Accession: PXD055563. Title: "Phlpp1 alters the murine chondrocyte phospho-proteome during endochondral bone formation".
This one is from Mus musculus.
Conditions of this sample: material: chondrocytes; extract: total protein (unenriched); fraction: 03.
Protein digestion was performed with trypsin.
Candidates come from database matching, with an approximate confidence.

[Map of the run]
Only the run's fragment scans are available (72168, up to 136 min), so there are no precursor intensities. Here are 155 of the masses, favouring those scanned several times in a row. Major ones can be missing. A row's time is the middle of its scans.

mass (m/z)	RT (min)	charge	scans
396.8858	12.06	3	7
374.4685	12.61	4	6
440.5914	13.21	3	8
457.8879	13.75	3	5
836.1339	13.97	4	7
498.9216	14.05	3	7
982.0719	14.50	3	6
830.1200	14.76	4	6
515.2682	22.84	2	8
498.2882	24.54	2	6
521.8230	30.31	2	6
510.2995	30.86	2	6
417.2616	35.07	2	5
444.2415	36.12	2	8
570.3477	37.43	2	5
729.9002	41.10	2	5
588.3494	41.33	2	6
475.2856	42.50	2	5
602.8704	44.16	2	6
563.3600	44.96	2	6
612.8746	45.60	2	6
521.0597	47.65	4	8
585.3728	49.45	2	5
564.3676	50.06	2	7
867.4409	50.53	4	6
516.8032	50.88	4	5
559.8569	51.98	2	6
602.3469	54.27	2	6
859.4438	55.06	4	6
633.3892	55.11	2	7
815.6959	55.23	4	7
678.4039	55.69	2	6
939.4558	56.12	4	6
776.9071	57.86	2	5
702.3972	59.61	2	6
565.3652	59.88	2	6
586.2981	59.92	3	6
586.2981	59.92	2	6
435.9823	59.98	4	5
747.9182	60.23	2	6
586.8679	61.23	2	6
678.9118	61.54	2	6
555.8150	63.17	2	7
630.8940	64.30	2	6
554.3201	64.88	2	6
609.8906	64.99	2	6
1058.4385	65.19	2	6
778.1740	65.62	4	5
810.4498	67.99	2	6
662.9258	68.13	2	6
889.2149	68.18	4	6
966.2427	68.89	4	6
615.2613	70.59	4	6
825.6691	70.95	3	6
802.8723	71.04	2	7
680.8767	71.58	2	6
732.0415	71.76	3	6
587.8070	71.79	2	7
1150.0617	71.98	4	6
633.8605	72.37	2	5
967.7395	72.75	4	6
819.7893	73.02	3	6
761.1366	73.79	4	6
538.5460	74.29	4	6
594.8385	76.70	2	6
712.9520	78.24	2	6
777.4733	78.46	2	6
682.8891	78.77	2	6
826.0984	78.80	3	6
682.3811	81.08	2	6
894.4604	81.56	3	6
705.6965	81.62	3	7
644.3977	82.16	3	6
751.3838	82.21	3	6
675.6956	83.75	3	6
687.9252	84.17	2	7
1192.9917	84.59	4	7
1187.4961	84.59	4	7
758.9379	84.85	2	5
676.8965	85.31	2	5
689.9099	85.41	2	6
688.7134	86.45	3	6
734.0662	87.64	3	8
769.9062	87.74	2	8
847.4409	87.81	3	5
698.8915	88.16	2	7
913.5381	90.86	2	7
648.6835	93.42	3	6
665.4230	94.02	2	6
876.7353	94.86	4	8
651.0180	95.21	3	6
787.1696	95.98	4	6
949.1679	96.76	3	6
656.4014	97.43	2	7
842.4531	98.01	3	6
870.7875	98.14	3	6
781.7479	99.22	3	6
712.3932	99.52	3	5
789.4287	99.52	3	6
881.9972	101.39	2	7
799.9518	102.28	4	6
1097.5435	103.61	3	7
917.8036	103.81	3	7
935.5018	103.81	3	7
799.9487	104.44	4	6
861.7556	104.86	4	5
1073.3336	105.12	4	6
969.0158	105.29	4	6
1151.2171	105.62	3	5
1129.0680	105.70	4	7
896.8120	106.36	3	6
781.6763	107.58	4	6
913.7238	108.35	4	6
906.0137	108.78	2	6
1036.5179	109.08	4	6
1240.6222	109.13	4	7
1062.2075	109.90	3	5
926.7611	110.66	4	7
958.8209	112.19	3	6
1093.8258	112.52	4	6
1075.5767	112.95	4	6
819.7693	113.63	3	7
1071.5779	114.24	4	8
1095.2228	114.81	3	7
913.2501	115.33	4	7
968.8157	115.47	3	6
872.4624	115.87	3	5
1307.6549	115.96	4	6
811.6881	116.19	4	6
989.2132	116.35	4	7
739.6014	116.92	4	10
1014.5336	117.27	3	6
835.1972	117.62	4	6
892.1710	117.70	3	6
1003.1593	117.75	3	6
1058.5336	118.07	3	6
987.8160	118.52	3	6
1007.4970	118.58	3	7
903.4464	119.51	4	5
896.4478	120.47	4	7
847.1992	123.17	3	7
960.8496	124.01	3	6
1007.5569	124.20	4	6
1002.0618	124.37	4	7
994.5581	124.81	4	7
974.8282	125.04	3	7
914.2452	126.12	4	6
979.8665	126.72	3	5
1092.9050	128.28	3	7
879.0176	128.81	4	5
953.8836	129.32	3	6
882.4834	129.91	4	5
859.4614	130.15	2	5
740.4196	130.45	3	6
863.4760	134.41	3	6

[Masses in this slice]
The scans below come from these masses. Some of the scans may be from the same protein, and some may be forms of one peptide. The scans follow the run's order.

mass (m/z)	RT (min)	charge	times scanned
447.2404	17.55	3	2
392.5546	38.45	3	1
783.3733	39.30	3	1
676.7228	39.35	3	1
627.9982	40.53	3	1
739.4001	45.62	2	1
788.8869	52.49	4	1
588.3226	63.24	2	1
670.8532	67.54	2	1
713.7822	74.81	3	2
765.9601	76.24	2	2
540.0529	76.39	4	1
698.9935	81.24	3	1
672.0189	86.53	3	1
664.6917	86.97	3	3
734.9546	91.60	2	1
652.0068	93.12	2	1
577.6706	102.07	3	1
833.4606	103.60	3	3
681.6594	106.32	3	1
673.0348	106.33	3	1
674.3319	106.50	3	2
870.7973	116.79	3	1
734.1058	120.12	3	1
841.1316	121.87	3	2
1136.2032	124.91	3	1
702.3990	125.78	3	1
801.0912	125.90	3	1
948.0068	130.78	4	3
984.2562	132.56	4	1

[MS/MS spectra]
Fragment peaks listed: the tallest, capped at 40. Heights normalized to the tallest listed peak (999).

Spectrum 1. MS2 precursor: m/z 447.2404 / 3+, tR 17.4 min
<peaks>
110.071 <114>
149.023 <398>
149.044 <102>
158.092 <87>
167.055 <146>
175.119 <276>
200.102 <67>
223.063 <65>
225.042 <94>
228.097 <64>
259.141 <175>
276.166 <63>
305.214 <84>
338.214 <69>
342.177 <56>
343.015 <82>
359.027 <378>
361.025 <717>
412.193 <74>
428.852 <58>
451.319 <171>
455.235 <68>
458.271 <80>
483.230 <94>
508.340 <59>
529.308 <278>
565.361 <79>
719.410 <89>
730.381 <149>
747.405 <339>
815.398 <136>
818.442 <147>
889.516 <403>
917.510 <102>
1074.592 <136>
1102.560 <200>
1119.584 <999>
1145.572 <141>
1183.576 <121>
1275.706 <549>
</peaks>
Annotated peaks:
y1-NH3 158.09
y1 175.12
y2-NH3 259.14
y2 276.17
intact tag 305.21
y4-CH4SO 458.27
y5-CH4SO 529.31
a4 719.41
b4-NH3 730.38
b4 747.41
y8-CH4SO 815.40
b5 818.44
a6 889.52
b6 917.51
Putative IDs:
  [+304.2071]-RGNDAVM[+15.9949]TR, probability 0.99

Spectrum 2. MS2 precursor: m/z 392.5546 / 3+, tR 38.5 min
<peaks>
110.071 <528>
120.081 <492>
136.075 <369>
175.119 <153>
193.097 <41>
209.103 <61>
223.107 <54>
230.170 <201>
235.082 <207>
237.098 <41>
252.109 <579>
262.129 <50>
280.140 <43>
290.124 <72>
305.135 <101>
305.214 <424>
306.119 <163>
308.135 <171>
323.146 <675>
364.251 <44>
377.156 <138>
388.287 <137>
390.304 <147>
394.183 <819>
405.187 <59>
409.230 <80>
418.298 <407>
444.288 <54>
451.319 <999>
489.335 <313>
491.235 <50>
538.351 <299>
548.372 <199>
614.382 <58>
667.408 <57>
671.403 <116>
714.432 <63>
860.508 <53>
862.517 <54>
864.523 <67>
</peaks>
Annotated peaks:
Imm-H 110.07
Imm-F 120.08
int HA 209.10
b2-NH3 235.08
b2 252.11
int HAA 280.14
b3-H2O 305.14
intact tag 305.21
b3-NH3 306.12
b3 323.15
b4-NH3 377.16
b4 394.18
y1 451.32
b5 491.24
y2 538.35
y3-H2O 667.41
Putative IDs:
  NHAAPFSK[+304.2071], probability 0.99

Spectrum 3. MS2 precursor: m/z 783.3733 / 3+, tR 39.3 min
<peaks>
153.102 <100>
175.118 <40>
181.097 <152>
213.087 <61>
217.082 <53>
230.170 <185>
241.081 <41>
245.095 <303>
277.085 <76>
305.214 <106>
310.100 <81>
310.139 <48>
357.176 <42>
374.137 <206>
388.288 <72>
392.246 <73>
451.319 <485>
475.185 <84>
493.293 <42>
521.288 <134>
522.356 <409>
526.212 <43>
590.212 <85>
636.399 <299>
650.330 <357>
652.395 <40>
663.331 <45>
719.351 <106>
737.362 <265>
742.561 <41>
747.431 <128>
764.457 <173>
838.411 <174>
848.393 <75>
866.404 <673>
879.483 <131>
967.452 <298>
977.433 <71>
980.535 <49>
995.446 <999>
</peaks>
Annotated peaks:
int ES 217.08
int PM[+15.9949] 245.10
int M[+15.9949]E 277.09
intact tag 305.21
int EPM[+15.9949] 374.14
b1 392.25
y1 451.32
int PM[+15.9949]ET 475.19
a2 493.29
b2 521.29
y2 522.36
int PM[+15.9949]ETD 590.21
y3 636.40
b3 650.33
b4-H2O 719.35
b4 737.36
y4-NH3 747.43
y4 764.46
a5 838.41
b5-H2O 848.39
b5 866.40
y5 879.48
a6 967.45
b6-H2O 977.43
y6 980.54
b6 995.45
Putative IDs:
  [+304.2071]-SEESEEPM[+15.9949]ETDQNAK[+304.2071], probability 0.99

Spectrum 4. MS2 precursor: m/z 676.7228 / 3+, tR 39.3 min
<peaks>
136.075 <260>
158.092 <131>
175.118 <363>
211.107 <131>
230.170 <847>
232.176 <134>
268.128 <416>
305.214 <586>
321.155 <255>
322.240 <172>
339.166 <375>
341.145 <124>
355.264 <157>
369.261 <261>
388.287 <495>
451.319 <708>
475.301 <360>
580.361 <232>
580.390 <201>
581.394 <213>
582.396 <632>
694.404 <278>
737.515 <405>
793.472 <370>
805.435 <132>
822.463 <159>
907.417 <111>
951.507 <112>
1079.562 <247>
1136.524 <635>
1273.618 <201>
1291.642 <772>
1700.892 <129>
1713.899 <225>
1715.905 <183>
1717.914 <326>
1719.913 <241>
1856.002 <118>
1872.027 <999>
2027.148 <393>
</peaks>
Annotated peaks:
intact tag 305.21
int PDQ 341.15
b1^2 369.26
y1 451.32
b3^2 475.30
y2 580.36
y3 694.40
b1 737.52
y4-NH3 805.44
y4 822.46
y5 951.51
y6 1079.56
y8 1291.64
Putative IDs:
  [+304.2071]-K[+304.2071]PDQEQNEK[+304.2071], probability 0.99

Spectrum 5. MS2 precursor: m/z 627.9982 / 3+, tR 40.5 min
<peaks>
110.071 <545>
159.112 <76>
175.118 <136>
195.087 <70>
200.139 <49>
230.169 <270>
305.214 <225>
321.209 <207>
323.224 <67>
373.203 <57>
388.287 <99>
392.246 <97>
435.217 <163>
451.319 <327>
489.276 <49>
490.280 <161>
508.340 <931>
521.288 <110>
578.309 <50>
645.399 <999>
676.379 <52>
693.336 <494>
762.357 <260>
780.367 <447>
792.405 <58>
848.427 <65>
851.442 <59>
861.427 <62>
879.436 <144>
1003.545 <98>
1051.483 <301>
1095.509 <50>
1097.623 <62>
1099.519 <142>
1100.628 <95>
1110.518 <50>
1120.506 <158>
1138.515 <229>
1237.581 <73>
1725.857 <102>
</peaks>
Annotated peaks:
Imm-H 110.07
int HG 195.09
intact tag 305.21
b1 392.25
y1 451.32
y2 508.34
b2 521.29
b3 578.31
y3 645.40
b4 693.34
b5-H2O 762.36
b5 780.37
a6 851.44
b6-H2O 861.43
b6 879.44
y7 1003.55
b8 1051.48
a9 1110.52
b9-H2O 1120.51
b9 1138.52
b10 1237.58
Putative IDs:
  [+304.2071]-SEGDSVGDSVHGK[+304.2071], probability 0.99

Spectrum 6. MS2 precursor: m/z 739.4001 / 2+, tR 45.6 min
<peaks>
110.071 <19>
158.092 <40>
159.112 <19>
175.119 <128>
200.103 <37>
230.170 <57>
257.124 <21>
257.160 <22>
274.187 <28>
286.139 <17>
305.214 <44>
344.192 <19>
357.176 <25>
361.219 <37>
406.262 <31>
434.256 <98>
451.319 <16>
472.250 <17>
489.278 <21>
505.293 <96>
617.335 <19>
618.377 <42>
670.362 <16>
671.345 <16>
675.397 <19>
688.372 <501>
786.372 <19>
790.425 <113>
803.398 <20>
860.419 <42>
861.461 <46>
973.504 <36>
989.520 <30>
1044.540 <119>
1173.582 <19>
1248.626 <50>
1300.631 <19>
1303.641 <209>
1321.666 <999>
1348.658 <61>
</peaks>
Annotated peaks:
y1-NH3 158.09
y1 175.12
int AQ 200.10
int QQ 257.12
y2-NH3 257.16
y2 274.19
int LGD 286.14
intact tag 305.21
y3-NH3 344.19
int ALGD 357.18
y3 361.22
a1 406.26
b1 434.26
y4-NH3 472.25
y4 489.28
b2 505.29
y5 617.34
b3 618.38
y6-H2O 670.36
y6-NH3 671.35
b4 675.40
y6 688.37
y7-NH3 786.37
b5 790.43
y7 803.40
y8 860.42
b6 861.46
y9 973.50
b7 989.52
y10 1044.54
Putative IDs:
  [+304.2071]-EALGDAQQSVR, probability 0.99

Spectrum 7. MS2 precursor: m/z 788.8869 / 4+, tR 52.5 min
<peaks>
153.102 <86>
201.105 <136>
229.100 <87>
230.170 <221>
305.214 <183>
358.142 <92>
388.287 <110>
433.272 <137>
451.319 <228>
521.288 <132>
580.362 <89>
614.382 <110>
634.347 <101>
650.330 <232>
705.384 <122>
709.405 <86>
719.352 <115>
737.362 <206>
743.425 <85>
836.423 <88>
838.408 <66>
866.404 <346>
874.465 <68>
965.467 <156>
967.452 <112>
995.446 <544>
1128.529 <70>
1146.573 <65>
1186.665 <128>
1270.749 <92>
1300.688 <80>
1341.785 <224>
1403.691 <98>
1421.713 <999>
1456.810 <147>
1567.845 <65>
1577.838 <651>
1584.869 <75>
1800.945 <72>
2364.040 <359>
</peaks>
Against scan 3, this peptide measures about 804.42 Da heavier. The peaks in common include scan 3's b2, b3, b4, b5, b6 and y1.
Annotated peaks:
intact tag 305.21
int EPM 358.14
y1 451.32
b2 521.29
y2 580.36
b3 650.33
y3 709.41
b4-H2O 719.35
b4 737.36
a5 838.41
b5 866.40
a6 967.45
b6 995.45
y5 1270.75
y6 1341.79
y7 1456.81
y8-NH3 1567.85
y8 1584.87
y10 1800.95
Putative IDs:
  [+304.2071]-SEESEEPMETDQN[+0.9840]AK[+304.2071]EEEK[+304.2071], probability 0.98

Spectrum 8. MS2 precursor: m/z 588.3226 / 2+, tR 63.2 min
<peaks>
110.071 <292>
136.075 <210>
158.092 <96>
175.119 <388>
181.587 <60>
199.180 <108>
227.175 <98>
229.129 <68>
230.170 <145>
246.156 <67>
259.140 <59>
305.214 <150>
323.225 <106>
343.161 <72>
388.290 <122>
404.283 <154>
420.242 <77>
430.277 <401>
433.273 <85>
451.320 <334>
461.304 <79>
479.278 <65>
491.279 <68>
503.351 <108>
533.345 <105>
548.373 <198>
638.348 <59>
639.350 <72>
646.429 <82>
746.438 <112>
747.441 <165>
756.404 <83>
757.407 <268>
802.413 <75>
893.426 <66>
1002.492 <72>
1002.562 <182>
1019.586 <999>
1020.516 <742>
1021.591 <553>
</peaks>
Annotated peaks:
Imm-Y 136.08
y1-NH3 158.09
y1 175.12
y2-NH3 259.14
intact tag 305.21
b1 420.24
b2 491.28
b3 638.35
y6 756.40
Putative IDs:
  [+304.2071]-DAFYVTR, probability 0.85

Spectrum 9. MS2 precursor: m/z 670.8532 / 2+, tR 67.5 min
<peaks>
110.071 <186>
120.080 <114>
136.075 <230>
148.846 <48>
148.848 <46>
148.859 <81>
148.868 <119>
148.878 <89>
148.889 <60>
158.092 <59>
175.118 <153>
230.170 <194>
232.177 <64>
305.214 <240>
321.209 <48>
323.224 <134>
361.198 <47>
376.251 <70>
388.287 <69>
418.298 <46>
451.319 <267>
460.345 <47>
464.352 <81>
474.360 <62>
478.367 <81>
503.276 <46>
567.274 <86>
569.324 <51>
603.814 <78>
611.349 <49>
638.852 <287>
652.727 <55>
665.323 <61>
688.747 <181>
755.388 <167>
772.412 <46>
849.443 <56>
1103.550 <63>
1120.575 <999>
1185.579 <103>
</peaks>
Annotated peaks:
y1-NH3 158.09
y1 175.12
intact tag 305.21
b1 376.25
p-CH4SO^2 638.85
b3 665.32
y7-CH4SO 772.41
b5 849.44
Putative IDs:
  [+304.2071]-AEC[+57.0215]LAM[+15.9949]LGR, probability 0.90

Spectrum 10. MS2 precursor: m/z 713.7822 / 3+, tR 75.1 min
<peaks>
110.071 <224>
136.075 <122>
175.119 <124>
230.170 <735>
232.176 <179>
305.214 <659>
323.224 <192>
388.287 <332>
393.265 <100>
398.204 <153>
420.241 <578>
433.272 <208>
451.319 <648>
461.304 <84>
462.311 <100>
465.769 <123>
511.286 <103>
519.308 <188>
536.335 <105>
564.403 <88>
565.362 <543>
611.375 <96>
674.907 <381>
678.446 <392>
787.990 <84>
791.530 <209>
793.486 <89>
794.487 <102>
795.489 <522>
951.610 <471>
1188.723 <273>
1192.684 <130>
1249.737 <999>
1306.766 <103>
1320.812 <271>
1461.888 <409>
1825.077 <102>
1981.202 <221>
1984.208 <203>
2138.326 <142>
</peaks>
Annotated peaks:
intact tag 305.21
int PSNV 398.20
b1 420.24
y1 451.32
int PSNVL 511.29
b2 519.31
y2 565.36
b7^2 674.91
y3 678.45
b9^2 787.99
y4 791.53
b3 951.61
y8 1188.72
b6 1249.74
b8 1461.89
Putative IDs:
  [+304.2071]-DVK[+304.2071]PSNVLINK[+304.2071], probability 0.99

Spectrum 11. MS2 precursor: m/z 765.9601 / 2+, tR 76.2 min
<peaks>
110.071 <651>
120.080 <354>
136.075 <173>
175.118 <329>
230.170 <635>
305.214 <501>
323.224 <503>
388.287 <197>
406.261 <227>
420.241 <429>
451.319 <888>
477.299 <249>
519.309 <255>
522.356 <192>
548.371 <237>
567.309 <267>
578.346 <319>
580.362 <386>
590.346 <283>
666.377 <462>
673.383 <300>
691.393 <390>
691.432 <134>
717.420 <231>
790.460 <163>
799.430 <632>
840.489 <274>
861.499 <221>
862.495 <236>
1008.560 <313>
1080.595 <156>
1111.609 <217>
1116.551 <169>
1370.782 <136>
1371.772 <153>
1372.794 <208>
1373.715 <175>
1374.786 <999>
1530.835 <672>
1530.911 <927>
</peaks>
Annotated peaks:
Imm-F 120.08
intact tag 305.21
b1 406.26
y1 451.32
b2 477.30
y2 522.36
b3 578.35
b4 691.43
y5 840.49
b6 862.50
b8 1080.60
p 1530.91
Putative IDs:
  [+304.2071]-TATLGNFAK[+304.2071], probability 0.99

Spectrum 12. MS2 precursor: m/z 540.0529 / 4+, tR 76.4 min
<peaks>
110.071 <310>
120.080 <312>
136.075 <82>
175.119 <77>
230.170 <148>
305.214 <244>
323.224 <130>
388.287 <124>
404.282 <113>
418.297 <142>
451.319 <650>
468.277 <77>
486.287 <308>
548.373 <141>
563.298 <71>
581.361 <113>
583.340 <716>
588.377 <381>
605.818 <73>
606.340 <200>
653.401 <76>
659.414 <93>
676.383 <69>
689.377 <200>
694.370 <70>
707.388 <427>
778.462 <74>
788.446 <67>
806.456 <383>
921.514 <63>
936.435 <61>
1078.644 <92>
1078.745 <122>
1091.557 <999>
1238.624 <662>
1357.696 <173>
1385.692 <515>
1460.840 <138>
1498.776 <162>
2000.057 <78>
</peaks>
Annotated peaks:
Imm-H 110.07
Imm-F 120.08
intact tag 305.21
y1 451.32
y2 588.38
y3 659.41
b6 1091.56
b7 1238.62
a8 1357.70
b8 1385.69
b9 1498.78
Putative IDs:
  [+304.2071]-RQQMQDFFLAHK[+304.2071], probability 0.99

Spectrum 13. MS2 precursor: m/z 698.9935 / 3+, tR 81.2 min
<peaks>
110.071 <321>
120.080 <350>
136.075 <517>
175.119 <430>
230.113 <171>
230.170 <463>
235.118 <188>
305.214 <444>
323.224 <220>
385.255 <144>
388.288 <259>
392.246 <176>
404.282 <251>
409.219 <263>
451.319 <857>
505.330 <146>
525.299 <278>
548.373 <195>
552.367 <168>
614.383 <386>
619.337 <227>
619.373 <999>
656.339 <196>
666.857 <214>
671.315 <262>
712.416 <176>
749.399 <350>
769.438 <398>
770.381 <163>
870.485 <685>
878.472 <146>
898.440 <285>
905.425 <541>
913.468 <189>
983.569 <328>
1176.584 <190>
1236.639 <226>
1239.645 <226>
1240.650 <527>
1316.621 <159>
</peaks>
Annotated peaks:
Imm-H 110.07
Imm-F 120.08
Imm-Y 136.08
y1 175.12
intact tag 305.21
y3 409.22
b2 525.30
b3 656.34
y5 671.32
b5 770.38
b6 898.44
y7 905.43
Putative IDs:
  [+304.2071]-YGMGGQYEPHFDFSR, probability 0.99

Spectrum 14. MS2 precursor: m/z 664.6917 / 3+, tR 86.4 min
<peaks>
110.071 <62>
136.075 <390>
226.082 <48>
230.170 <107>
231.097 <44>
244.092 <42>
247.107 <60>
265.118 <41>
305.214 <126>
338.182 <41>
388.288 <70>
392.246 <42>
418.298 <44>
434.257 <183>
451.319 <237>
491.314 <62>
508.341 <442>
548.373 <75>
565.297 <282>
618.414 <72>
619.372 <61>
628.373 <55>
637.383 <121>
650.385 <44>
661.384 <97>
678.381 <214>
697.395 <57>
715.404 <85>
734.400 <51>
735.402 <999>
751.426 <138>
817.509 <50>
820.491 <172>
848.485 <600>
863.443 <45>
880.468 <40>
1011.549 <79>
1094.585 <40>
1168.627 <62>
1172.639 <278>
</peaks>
Annotated peaks:
Imm-Y 136.08
int EN-H2O 226.08
int TE 231.10
int EN 244.09
int YT-H2O 247.11
int YT 265.12
intact tag 305.21
b1 434.26
y1 451.32
y2-NH3 491.31
y2 508.34
b2 565.30
y3-H2O 619.37
y3 637.38
a3 650.39
b3 678.38
y4-NH3 734.40
b4 735.40
y4 751.43
a5 820.49
b5 848.49
y5-NH3 863.44
y5 880.47
b6 1011.55
b7-H2O 1094.59
Putative IDs:
  [+304.2071]-EMLGLYTENEGK[+304.2071], probability 0.99

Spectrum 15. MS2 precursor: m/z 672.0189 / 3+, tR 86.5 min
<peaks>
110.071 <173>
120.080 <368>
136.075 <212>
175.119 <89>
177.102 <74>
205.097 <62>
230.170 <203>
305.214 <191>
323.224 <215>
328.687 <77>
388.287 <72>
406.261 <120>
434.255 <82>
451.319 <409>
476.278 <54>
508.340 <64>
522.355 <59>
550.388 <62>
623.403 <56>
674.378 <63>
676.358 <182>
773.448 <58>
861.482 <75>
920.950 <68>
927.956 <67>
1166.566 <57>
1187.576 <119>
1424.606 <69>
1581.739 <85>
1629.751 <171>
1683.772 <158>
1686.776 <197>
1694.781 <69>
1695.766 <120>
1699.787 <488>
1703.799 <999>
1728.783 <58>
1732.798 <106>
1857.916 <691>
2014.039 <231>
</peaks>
Annotated peaks:
Imm-Y 136.08
intact tag 305.21
a1 406.26
b1 434.26
y1 451.32
y2 508.34
y7 1166.57
p 2014.04
Putative IDs:
  [+304.2071]-EMLGLYTENEGK[+304.2071], carrying a sodium ion in place of a proton (+21.982 Da) at an undetermined site, probability 0.40

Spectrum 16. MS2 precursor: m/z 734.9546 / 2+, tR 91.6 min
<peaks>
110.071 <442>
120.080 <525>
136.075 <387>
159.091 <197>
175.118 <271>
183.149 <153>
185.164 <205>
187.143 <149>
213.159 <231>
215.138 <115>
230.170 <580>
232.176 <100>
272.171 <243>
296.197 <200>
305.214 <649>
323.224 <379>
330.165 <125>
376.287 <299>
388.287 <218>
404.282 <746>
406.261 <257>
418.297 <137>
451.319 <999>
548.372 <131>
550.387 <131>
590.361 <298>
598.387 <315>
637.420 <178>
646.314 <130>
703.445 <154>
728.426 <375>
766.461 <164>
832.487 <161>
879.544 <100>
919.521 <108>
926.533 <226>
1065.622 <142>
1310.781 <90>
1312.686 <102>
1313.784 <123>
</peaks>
Annotated peaks:
Imm-W 159.09
intact tag 305.21
int IES 330.17
a1 376.29
b1 404.28
y1 451.32
y2 550.39
b2 590.36
y3 637.42
b3 703.45
y4 766.46
b4 832.49
y5 879.54
b5 919.52
y6 1065.62
Putative IDs:
  [+304.2071]-VWIESVK[+304.2071], probability 0.99

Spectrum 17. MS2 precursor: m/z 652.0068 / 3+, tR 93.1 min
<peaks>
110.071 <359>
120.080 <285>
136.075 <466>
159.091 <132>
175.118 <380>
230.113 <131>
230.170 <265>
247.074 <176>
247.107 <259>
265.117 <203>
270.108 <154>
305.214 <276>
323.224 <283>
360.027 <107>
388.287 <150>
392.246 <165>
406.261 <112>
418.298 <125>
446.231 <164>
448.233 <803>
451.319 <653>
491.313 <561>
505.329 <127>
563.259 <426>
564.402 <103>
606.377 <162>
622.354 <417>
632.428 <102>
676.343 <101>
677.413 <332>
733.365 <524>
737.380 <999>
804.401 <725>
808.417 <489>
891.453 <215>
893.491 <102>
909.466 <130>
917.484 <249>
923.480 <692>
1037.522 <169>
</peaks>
Annotated peaks:
y1 175.12
int TQ 230.11
int MD 247.07
intact tag 305.21
b1 392.25
y3 448.23
b2 491.31
y4 563.26
b3 622.35
y5 676.34
y6 733.37
b4 737.38
y7 804.40
b5 808.42
b6-H2O 891.45
b6 909.47
y8 917.48
b7 1037.52
Putative IDs:
  [+304.2071]-SVMDATQIAGLN[+0.9840]C[+57.0215]LR, probability 0.99

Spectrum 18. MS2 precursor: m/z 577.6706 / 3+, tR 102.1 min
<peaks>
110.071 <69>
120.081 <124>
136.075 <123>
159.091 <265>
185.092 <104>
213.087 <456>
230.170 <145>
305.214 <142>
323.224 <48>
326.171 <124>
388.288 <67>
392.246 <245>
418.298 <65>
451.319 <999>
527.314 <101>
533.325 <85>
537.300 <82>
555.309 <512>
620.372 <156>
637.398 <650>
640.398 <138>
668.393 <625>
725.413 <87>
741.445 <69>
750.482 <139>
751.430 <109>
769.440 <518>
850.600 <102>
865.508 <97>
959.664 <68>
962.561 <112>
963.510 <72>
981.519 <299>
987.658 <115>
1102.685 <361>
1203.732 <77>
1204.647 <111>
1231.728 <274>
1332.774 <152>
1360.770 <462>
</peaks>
Annotated peaks:
Imm-Y 136.08
Imm-W 159.09
int PD-CO 185.09
int PD 213.09
intact tag 305.21
int PDL 326.17
b1 392.25
y1 451.32
a2 527.31
b2-H2O 537.30
b2 555.31
y2-NH3 620.37
y2 637.40
a3 640.40
b3 668.39
a4 741.45
y3 750.48
b4-H2O 751.43
b4 769.44
y4 865.51
y5 962.56
b6-H2O 963.51
b6 981.52
Putative IDs:
  [+304.2071]-SYLTPDLWK[+304.2071], probability 0.99

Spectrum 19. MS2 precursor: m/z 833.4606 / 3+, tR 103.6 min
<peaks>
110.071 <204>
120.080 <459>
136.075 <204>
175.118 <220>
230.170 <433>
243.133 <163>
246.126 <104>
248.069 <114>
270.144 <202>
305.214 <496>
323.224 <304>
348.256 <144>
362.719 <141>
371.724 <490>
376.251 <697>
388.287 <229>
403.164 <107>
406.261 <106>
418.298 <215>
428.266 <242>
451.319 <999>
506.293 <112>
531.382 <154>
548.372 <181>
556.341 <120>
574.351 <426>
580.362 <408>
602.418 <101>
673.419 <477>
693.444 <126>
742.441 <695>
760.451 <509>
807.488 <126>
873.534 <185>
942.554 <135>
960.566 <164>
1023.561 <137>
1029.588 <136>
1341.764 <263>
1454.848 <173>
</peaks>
Annotated peaks:
int LE 243.13
int SC[+57.0215] 248.07
intact tag 305.21
a1 348.26
b1 376.25
int C[+57.0215]LE 403.16
y1 451.32
b3-H2O 556.34
b3 574.35
y2 580.36
b4 673.42
y3 693.44
b5-H2O 742.44
b5 760.45
y4 807.49
b6 873.53
b7-H2O 942.55
b7 960.57
y6 1023.56
Putative IDs:
  [+304.2071]-APTVSISC[+57.0215]LELSENLEK[+304.2071], probability 0.99

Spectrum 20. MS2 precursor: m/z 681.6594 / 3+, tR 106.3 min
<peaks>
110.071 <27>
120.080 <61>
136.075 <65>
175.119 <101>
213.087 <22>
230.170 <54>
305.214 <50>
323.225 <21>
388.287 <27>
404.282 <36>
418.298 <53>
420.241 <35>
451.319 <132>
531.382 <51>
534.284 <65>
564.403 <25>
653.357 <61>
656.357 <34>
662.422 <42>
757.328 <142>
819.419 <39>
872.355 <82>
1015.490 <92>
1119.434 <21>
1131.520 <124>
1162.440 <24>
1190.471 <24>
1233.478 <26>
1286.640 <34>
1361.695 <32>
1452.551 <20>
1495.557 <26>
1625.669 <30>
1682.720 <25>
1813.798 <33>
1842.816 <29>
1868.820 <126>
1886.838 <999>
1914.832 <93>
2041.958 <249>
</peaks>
Annotated peaks:
Imm-Y 136.08
y1 175.12
intact tag 305.21
b1 418.30
b2 531.38
b3 662.42
y6 757.33
y7 872.36
y10-NH3 1162.44
y11-NH3 1233.48
b9 1286.64
y13-NH3 1495.56
y14 1625.67
Putative IDs:
  [+304.2071]-LLMMAGIDDC[+57.0215]YTSAR with a sodium ion in place of a proton (+21.982 Da) (unlocalised), probability 0.40

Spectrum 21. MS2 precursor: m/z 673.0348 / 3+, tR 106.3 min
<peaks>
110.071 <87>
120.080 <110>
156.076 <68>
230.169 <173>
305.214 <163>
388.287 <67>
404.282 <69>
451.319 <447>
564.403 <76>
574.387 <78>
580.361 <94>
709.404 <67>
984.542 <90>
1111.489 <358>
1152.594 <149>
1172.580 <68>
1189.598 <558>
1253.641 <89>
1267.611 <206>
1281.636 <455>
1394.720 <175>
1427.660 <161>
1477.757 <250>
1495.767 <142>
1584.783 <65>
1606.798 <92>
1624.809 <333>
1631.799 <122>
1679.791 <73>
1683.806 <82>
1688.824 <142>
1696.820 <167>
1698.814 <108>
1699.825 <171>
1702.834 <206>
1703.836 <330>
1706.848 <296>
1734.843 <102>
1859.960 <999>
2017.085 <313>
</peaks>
Annotated peaks:
intact tag 305.21
y1 451.32
y5 984.54
b8 1267.61
p 2017.09
Putative IDs:
  [+304.2071]-TYSYLTPDLWK[+304.2071] plus a sodium ion in place of a proton (+21.982 Da), site not determined, probability 0.35

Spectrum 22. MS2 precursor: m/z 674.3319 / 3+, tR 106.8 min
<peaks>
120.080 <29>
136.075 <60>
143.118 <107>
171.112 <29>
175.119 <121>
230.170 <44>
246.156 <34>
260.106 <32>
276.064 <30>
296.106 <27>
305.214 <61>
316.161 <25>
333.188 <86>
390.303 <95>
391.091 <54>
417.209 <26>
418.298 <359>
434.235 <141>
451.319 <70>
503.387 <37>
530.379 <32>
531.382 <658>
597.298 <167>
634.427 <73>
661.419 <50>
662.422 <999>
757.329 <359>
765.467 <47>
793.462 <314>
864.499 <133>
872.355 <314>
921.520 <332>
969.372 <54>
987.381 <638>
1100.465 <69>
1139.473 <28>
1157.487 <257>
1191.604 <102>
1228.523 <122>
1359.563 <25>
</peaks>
Annotated peaks:
Imm-Y 136.08
int GI-CO 143.12
int GI 171.11
y1 175.12
y2 246.16
int MAG 260.11
int DC[+57.0215] 276.06
intact tag 305.21
y3-NH3 316.16
y3 333.19
a1 390.30
int DDC[+57.0215] 391.09
y4-NH3 417.21
b1 418.30
y4 434.24
a2 503.39
b2 531.38
y5 597.30
a3 634.43
b3 662.42
y6 757.33
a4 765.47
b4 793.46
b5 864.50
y7 872.36
b6 921.52
y8-H2O 969.37
y8 987.38
y9 1100.47
y10-H2O 1139.47
y10 1157.49
y11 1228.52
y12 1359.56
Putative IDs:
  [+304.2071]-LLMMAGIDDC[+57.0215]YTSAR, probability 0.99

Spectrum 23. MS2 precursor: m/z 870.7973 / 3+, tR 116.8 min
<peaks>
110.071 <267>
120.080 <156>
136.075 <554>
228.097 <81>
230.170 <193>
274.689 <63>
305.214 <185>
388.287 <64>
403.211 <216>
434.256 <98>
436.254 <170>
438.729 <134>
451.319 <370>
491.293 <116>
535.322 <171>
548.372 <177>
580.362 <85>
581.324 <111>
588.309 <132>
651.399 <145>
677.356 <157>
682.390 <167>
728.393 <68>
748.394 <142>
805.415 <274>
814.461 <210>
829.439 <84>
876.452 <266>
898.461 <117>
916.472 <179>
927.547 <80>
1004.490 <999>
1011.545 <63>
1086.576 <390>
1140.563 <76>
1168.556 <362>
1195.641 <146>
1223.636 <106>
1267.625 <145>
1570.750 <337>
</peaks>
Annotated peaks:
Imm-H 110.07
Imm-F 120.08
Imm-Y 136.08
intact tag 305.21
b1 434.26
y1 451.32
y2 580.36
b2 581.32
y3 651.40
y15^3 677.36
b3 728.39
y4 814.46
b4 829.44
b5-H2O 898.46
b5 916.47
y5 927.55
b6-H2O 1011.55
b7 1086.58
a8 1195.64
b8 1223.64
b11 1570.75
Putative IDs:
  [+304.2071]-EFFTSIGHMTDLIYAEK[+304.2071], probability 0.99

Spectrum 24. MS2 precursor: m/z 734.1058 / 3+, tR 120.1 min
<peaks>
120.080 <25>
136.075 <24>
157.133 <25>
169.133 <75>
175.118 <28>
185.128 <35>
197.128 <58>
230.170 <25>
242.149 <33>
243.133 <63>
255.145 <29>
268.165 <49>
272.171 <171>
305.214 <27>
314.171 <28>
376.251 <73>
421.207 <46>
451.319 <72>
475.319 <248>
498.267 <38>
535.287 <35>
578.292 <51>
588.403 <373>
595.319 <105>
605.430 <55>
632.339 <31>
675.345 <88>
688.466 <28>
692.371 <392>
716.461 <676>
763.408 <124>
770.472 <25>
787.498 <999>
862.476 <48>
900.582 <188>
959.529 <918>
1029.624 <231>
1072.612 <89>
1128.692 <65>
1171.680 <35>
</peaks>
Annotated peaks:
int AL-CO 157.13
int PV-CO 169.13
y1 175.12
int AL 185.13
int PV 197.13
int LQ 242.15
int LE 243.13
y2-NH3 255.15
int PVA 268.17
y2 272.17
intact tag 305.21
int ALE 314.17
b1 376.25
int PPPE 421.21
b2 475.32
y4 498.27
y5-NH3 578.29
b3 588.40
y5 595.32
y6-NH3 675.35
a4 688.47
y6 692.37
b4 716.46
y7 763.41
b5-NH3 770.47
b5 787.50
y8 862.48
b6 900.58
y9 959.53
b7 1029.62
y10 1072.61
b8 1128.69
y11 1171.68
Putative IDs:
  [+304.2071]-AVLQALEVLPVAPPPEPR, probability 0.99

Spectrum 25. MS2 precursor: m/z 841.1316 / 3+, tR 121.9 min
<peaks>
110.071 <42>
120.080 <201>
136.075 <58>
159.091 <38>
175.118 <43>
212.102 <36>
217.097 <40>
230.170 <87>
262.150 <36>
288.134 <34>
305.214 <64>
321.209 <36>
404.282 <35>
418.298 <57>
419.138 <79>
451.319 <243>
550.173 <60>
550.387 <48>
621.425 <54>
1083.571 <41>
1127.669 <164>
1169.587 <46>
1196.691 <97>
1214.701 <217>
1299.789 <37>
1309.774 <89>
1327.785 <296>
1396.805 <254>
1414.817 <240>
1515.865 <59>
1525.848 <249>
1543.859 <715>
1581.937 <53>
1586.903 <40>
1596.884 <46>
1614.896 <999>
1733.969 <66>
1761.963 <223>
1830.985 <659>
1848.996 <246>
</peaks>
Annotated peaks:
Imm-F 120.08
intact tag 305.21
b4 1127.67
b5-H2O 1196.69
b5 1214.70
a6 1299.79
b6-H2O 1309.77
b6 1327.79
b7-H2O 1396.81
b7 1414.82
a8 1515.87
b8-H2O 1525.85
b8 1543.86
a9 1586.90
b9-H2O 1596.88
b9 1614.90
a10 1733.97
b10 1761.96
b11-H2O 1830.99
b11 1849.00
Putative IDs:
  [+304.2071]-K[+304.2071]NFESLSEAFSVASAAAAL, probability 0.90

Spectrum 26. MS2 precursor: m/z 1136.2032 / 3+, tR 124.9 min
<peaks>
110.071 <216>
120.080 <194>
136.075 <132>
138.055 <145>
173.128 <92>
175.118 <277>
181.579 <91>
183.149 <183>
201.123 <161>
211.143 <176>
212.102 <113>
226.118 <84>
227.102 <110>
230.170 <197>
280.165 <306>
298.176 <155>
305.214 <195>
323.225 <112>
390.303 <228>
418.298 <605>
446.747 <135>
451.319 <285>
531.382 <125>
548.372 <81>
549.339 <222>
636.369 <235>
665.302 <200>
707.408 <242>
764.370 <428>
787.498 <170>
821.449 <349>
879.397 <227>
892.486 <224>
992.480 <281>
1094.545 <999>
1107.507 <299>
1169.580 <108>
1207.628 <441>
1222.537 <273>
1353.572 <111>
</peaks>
Annotated peaks:
Imm-F 120.08
int LS-CO 173.13
y1 175.12
int LP-CO 183.15
int LS 201.12
int LP 211.14
int PLS-H2O 280.17
int PLS 298.18
intact tag 305.21
a1 390.30
b1 418.30
b2 549.34
b3 636.37
y6 665.30
b4 707.41
y7 764.37
b5 821.45
y8 879.40
b6 892.49
y9 992.48
b8 1094.55
y10 1107.51
b9 1207.63
y11 1222.54
y12 1353.57
Putative IDs:
  [+304.2071]-LMSANASDLPLSIEC[+57.0215]FMN[+0.9840]DIDVSGTMNR, probability 0.99

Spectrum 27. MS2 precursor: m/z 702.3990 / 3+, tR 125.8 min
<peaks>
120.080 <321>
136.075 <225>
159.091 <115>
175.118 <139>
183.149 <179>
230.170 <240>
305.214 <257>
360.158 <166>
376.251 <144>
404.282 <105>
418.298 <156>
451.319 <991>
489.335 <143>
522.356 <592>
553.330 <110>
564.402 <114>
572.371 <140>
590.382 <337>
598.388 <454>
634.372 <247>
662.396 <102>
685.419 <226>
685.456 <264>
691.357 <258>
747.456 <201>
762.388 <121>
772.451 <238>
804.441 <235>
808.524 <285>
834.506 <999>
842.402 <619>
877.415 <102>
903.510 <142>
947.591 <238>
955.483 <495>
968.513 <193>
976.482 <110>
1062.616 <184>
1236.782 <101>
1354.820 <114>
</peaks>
Annotated peaks:
Imm-Y 136.08
intact tag 305.21
int MLD 360.16
b1 376.25
y1 451.32
b2 489.34
y2 522.36
b3-H2O 572.37
b3 590.38
y3 685.42
b4-H2O 685.46
y4 772.45
b5 834.51
b6 947.59
b7 1062.62
Putative IDs:
  [+304.2071]-ALTLMLDAAESYAK[+304.2071], probability 0.99

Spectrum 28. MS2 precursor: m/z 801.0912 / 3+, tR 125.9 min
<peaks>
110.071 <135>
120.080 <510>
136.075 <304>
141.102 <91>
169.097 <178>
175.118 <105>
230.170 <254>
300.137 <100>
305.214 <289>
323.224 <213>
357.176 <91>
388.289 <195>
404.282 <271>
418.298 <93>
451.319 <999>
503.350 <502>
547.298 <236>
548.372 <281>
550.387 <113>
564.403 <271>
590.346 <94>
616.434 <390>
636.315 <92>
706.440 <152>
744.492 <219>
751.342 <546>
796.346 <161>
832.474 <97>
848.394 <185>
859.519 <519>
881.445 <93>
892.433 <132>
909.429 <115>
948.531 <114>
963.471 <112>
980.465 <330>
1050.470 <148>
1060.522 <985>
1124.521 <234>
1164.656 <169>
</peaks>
Annotated peaks:
Imm-F 120.08
y1 175.12
intact tag 305.21
int LQD 357.18
b1 404.28
b2 503.35
b3 616.43
b4 744.49
b5 859.52
y8-CH4SO 892.43
y9-CH4SO 963.47
y10-CH4SO 1060.52
y10 1124.52
b8 1164.66
Putative IDs:
  [+304.2071]-VVLQDFTGIPAM[+15.9949]VDFAAMR, probability 0.50
  [+304.2071]-VVLQDFTGIPAMVDFAAM[+15.9949]R, probability 0.40
Positional isomers that this scan does not fully resolve.

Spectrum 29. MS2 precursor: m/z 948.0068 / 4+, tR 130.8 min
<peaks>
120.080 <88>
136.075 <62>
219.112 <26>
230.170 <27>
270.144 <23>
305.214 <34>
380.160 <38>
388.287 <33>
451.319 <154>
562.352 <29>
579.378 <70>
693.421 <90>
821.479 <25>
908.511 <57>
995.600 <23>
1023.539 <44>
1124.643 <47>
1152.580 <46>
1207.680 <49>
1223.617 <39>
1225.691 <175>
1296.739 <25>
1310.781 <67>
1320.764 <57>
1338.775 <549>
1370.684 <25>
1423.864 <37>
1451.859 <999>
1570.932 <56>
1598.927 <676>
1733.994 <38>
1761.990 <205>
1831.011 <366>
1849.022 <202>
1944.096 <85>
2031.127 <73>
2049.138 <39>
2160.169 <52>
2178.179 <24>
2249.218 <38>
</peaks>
Annotated peaks:
Imm-F 120.08
Imm-Y 136.08
int AF 219.11
intact tag 305.21
y1 451.32
y2-NH3 562.35
y2 579.38
y3 693.42
y4 821.48
y5 908.51
b3 995.60
y6 1023.54
b4 1124.64
y7 1152.58
b5-H2O 1207.68
y8 1223.62
b5 1225.69
a6 1310.78
b6-H2O 1320.76
b6 1338.78
y9 1370.68
a7 1423.86
b7 1451.86
a8 1570.93
b8 1598.93
a9 1733.99
b9 1761.99
b10-H2O 1831.01
b10 1849.02
b11-H2O 1944.10
b12-H2O 2031.13
b12 2049.14
b13-H2O 2160.17
b13 2178.18
b14 2249.22
Putative IDs:
  [+304.2071]-K[+304.2071]EEETLLFYSLSEAVAFAEDSQNQK[+304.2071], probability 0.99

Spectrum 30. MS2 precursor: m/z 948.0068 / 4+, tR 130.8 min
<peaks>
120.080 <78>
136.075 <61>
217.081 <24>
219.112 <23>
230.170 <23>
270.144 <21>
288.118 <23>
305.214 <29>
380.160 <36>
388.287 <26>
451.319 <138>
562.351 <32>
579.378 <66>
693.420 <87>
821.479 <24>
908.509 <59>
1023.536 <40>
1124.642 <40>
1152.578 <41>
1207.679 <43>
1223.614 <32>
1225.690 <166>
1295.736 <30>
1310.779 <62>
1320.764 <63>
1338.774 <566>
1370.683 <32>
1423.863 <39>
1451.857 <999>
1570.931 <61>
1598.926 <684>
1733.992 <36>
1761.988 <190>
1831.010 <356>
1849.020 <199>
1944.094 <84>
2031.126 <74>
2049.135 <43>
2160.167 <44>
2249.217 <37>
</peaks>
Same precursor as scan 29 and at about the same time. The peaks in common include that scan's y2, y3, y4, y5, y6, y7, y8 and y9.
Annotated peaks:
Imm-F 120.08
Imm-Y 136.08
int SE 217.08
int AF 219.11
int SEA 288.12
intact tag 305.21
y1 451.32
y2-NH3 562.35
y2 579.38
y3 693.42
y4 821.48
y5 908.51
y6 1023.54
b4 1124.64
y7 1152.58
b5-H2O 1207.68
y8 1223.61
b5 1225.69
a6 1310.78
b6-H2O 1320.76
b6 1338.77
y9 1370.68
a7 1423.86
b7 1451.86
a8 1570.93
b8 1598.93
a9 1733.99
b9 1761.99
b10-H2O 1831.01
b10 1849.02
b11-H2O 1944.09
b12-H2O 2031.13
b12 2049.14
b13-H2O 2160.17
b14 2249.22
Putative IDs:
  [+304.2071]-K[+304.2071]EEETLLFYSLSEAVAFAEDSQNQK[+304.2071], probability 0.99

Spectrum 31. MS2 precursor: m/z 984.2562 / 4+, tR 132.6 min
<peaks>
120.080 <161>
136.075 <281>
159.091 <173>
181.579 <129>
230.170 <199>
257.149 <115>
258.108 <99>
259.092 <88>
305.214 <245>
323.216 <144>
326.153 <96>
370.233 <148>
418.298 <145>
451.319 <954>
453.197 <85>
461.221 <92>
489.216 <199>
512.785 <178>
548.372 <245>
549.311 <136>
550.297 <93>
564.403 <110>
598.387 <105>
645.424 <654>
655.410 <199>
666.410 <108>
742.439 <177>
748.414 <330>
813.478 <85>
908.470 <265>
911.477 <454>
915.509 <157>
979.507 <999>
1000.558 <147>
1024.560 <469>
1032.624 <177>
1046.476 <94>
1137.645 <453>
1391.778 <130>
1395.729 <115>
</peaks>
Annotated peaks:
Imm-Y 136.08
int EE 259.09
intact tag 305.21
y3^2 323.22
y1 451.32
int PPEE 453.20
y2 548.37
y7^2 549.31
y3 645.42
b4 748.41
b5 911.48
y6 1000.56
b6 1024.56
b7 1137.65
b9 1395.73
Putative IDs:
  [+304.2071]-NITDYLIEEVSAEEEELLGSSGGPPPEEPPK[+304.2071], probability 0.90

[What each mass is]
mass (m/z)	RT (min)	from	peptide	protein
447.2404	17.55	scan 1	[+304.2071]-RGNDAVM[+15.9949]TR	Ireb2
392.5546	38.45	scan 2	NHAAPFSK[+304.2071]	Hspa4 (or a close relative)
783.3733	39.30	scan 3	[+304.2071]-SEESEEPM[+15.9949]ETDQNAK[+304.2071]	Hspa4
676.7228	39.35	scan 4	[+304.2071]-K[+304.2071]PDQEQNEK[+304.2071]	Atad2
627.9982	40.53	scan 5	[+304.2071]-SEGDSVGDSVHGK[+304.2071]	Rer1
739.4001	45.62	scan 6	[+304.2071]-EALGDAQQSVR	Dnajc7
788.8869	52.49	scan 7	[+304.2071]-SEESEEPMETDQN[+0.9840]AK[+304.2071]EEEK[+304.2071]	Hspa4
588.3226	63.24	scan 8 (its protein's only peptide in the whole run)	[+304.2071]-DAFYVTR	Fam234b (rests on one peptide)
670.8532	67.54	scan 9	[+304.2071]-AEC[+57.0215]LAM[+15.9949]LGR	Dnajc7
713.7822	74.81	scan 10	[+304.2071]-DVK[+304.2071]PSNVLINK[+304.2071]	Map2k3
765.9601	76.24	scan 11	[+304.2071]-TATLGNFAK[+304.2071]	Rps2
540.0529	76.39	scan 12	[+304.2071]-RQQMQDFFLAHK[+304.2071]	Srrt
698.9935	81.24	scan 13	[+304.2071]-YGMGGQYEPHFDFSR	P4ha2
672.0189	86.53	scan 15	[+304.2071]-EMLGLYTENEGK[+304.2071] plus a sodium ion in place of a proton (+21.982 Da), site not determined (only a guess)	a variant or close relative of Hspa4, if the peptide is right
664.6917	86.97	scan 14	[+304.2071]-EMLGLYTENEGK[+304.2071]	a variant or close relative of Hspa4
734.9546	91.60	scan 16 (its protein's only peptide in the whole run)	[+304.2071]-VWIESVK[+304.2071]	Pola1 (rests on one peptide)
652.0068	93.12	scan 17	[+304.2071]-SVMDATQIAGLN[+0.9840]C[+57.0215]LR	Hspa4
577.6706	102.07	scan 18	[+304.2071]-SYLTPDLWK[+304.2071]	Rps2
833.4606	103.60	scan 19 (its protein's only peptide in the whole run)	[+304.2071]-APTVSISC[+57.0215]LELSENLEK[+304.2071]	Slc30a1 (rests on one peptide)
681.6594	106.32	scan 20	[+304.2071]-LLMMAGIDDC[+57.0215]YTSAR with a sodium ion in place of a proton (+21.982 Da) (unlocalised) (only a guess)	Rps2, if the peptide is right
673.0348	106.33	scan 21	[+304.2071]-TYSYLTPDLWK[+304.2071] with a sodium ion in place of a proton (+21.982 Da) (unlocalised) (only a guess)	Rps2, if the peptide is right
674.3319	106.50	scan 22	[+304.2071]-LLMMAGIDDC[+57.0215]YTSAR	Rps2
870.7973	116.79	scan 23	[+304.2071]-EFFTSIGHMTDLIYAEK[+304.2071]	P4ha2
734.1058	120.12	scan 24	[+304.2071]-AVLQALEVLPVAPPPEPR	Atad2
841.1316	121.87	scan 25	[+304.2071]-K[+304.2071]NFESLSEAFSVASAAAAL	Rpn2
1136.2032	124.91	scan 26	[+304.2071]-LMSANASDLPLSIEC[+57.0215]FMN[+0.9840]DIDVSGTMNR	Hspa4
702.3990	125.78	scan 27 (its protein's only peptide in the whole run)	[+304.2071]-ALTLMLDAAESYAK[+304.2071]	Spg11 (rests on one peptide)
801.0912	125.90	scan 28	[+304.2071]-VVLQDFTGIPAM[+15.9949]VDFAAMR (site uncertain)	Ireb2
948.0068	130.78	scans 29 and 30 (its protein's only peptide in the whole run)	[+304.2071]-K[+304.2071]EEETLLFYSLSEAVAFAEDSQNQK[+304.2071]	Slc26a2 (rests on one peptide)
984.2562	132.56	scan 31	[+304.2071]-NITDYLIEEVSAEEEELLGSSGGPPPEEPPK[+304.2071]	Srrt

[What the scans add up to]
- Scans 1 and 28: 2 peptides of Iron-responsive element-binding protein 2 (Ireb2, Q811J3). These scans cover residues 86-104 and 788-796 of its 963 residues.
- Scans 2, 3, 7, 14, 17 and 26: 6 peptides of Heat shock 70 kDa protein 4 (Hspa4, Q61316) or of its close relatives. Scan 15 may belong here too.
- Scans 4 and 24: 2 peptides of ATPase family AAA domain-containing protein 2 (Atad2, Q8CDM1). These scans cover residues 600-617 and 787-795 of its 1040 residues.
- Scans 6 and 9: 2 peptides of DnaJ homolog subfamily C member 7 (Dnajc7, Q9QYI3). These scans cover residues 80-90 and 183-191 of its 494 residues.
- Scans 11, 18 and 22: 3 peptides of Small ribosomal subunit protein uS5 (Rps2, P25444). These scans cover residues 213-227, 230-238 and 249-257 of its 293 residues. Scans 20 and 21 may belong here too.
- Scans 12 and 31: 2 peptides of Serrate RNA effector molecule homolog (Srrt, Q99MR6). These scans cover residues 181-192 and 559-589 of its 875 residues.
- Scans 13 and 23: 2 peptides of Prolyl 4-hydroxylase subunit alpha-2 (P4ha2, Q60716). These scans cover residues 24-40 and 423-437 of its 537 residues.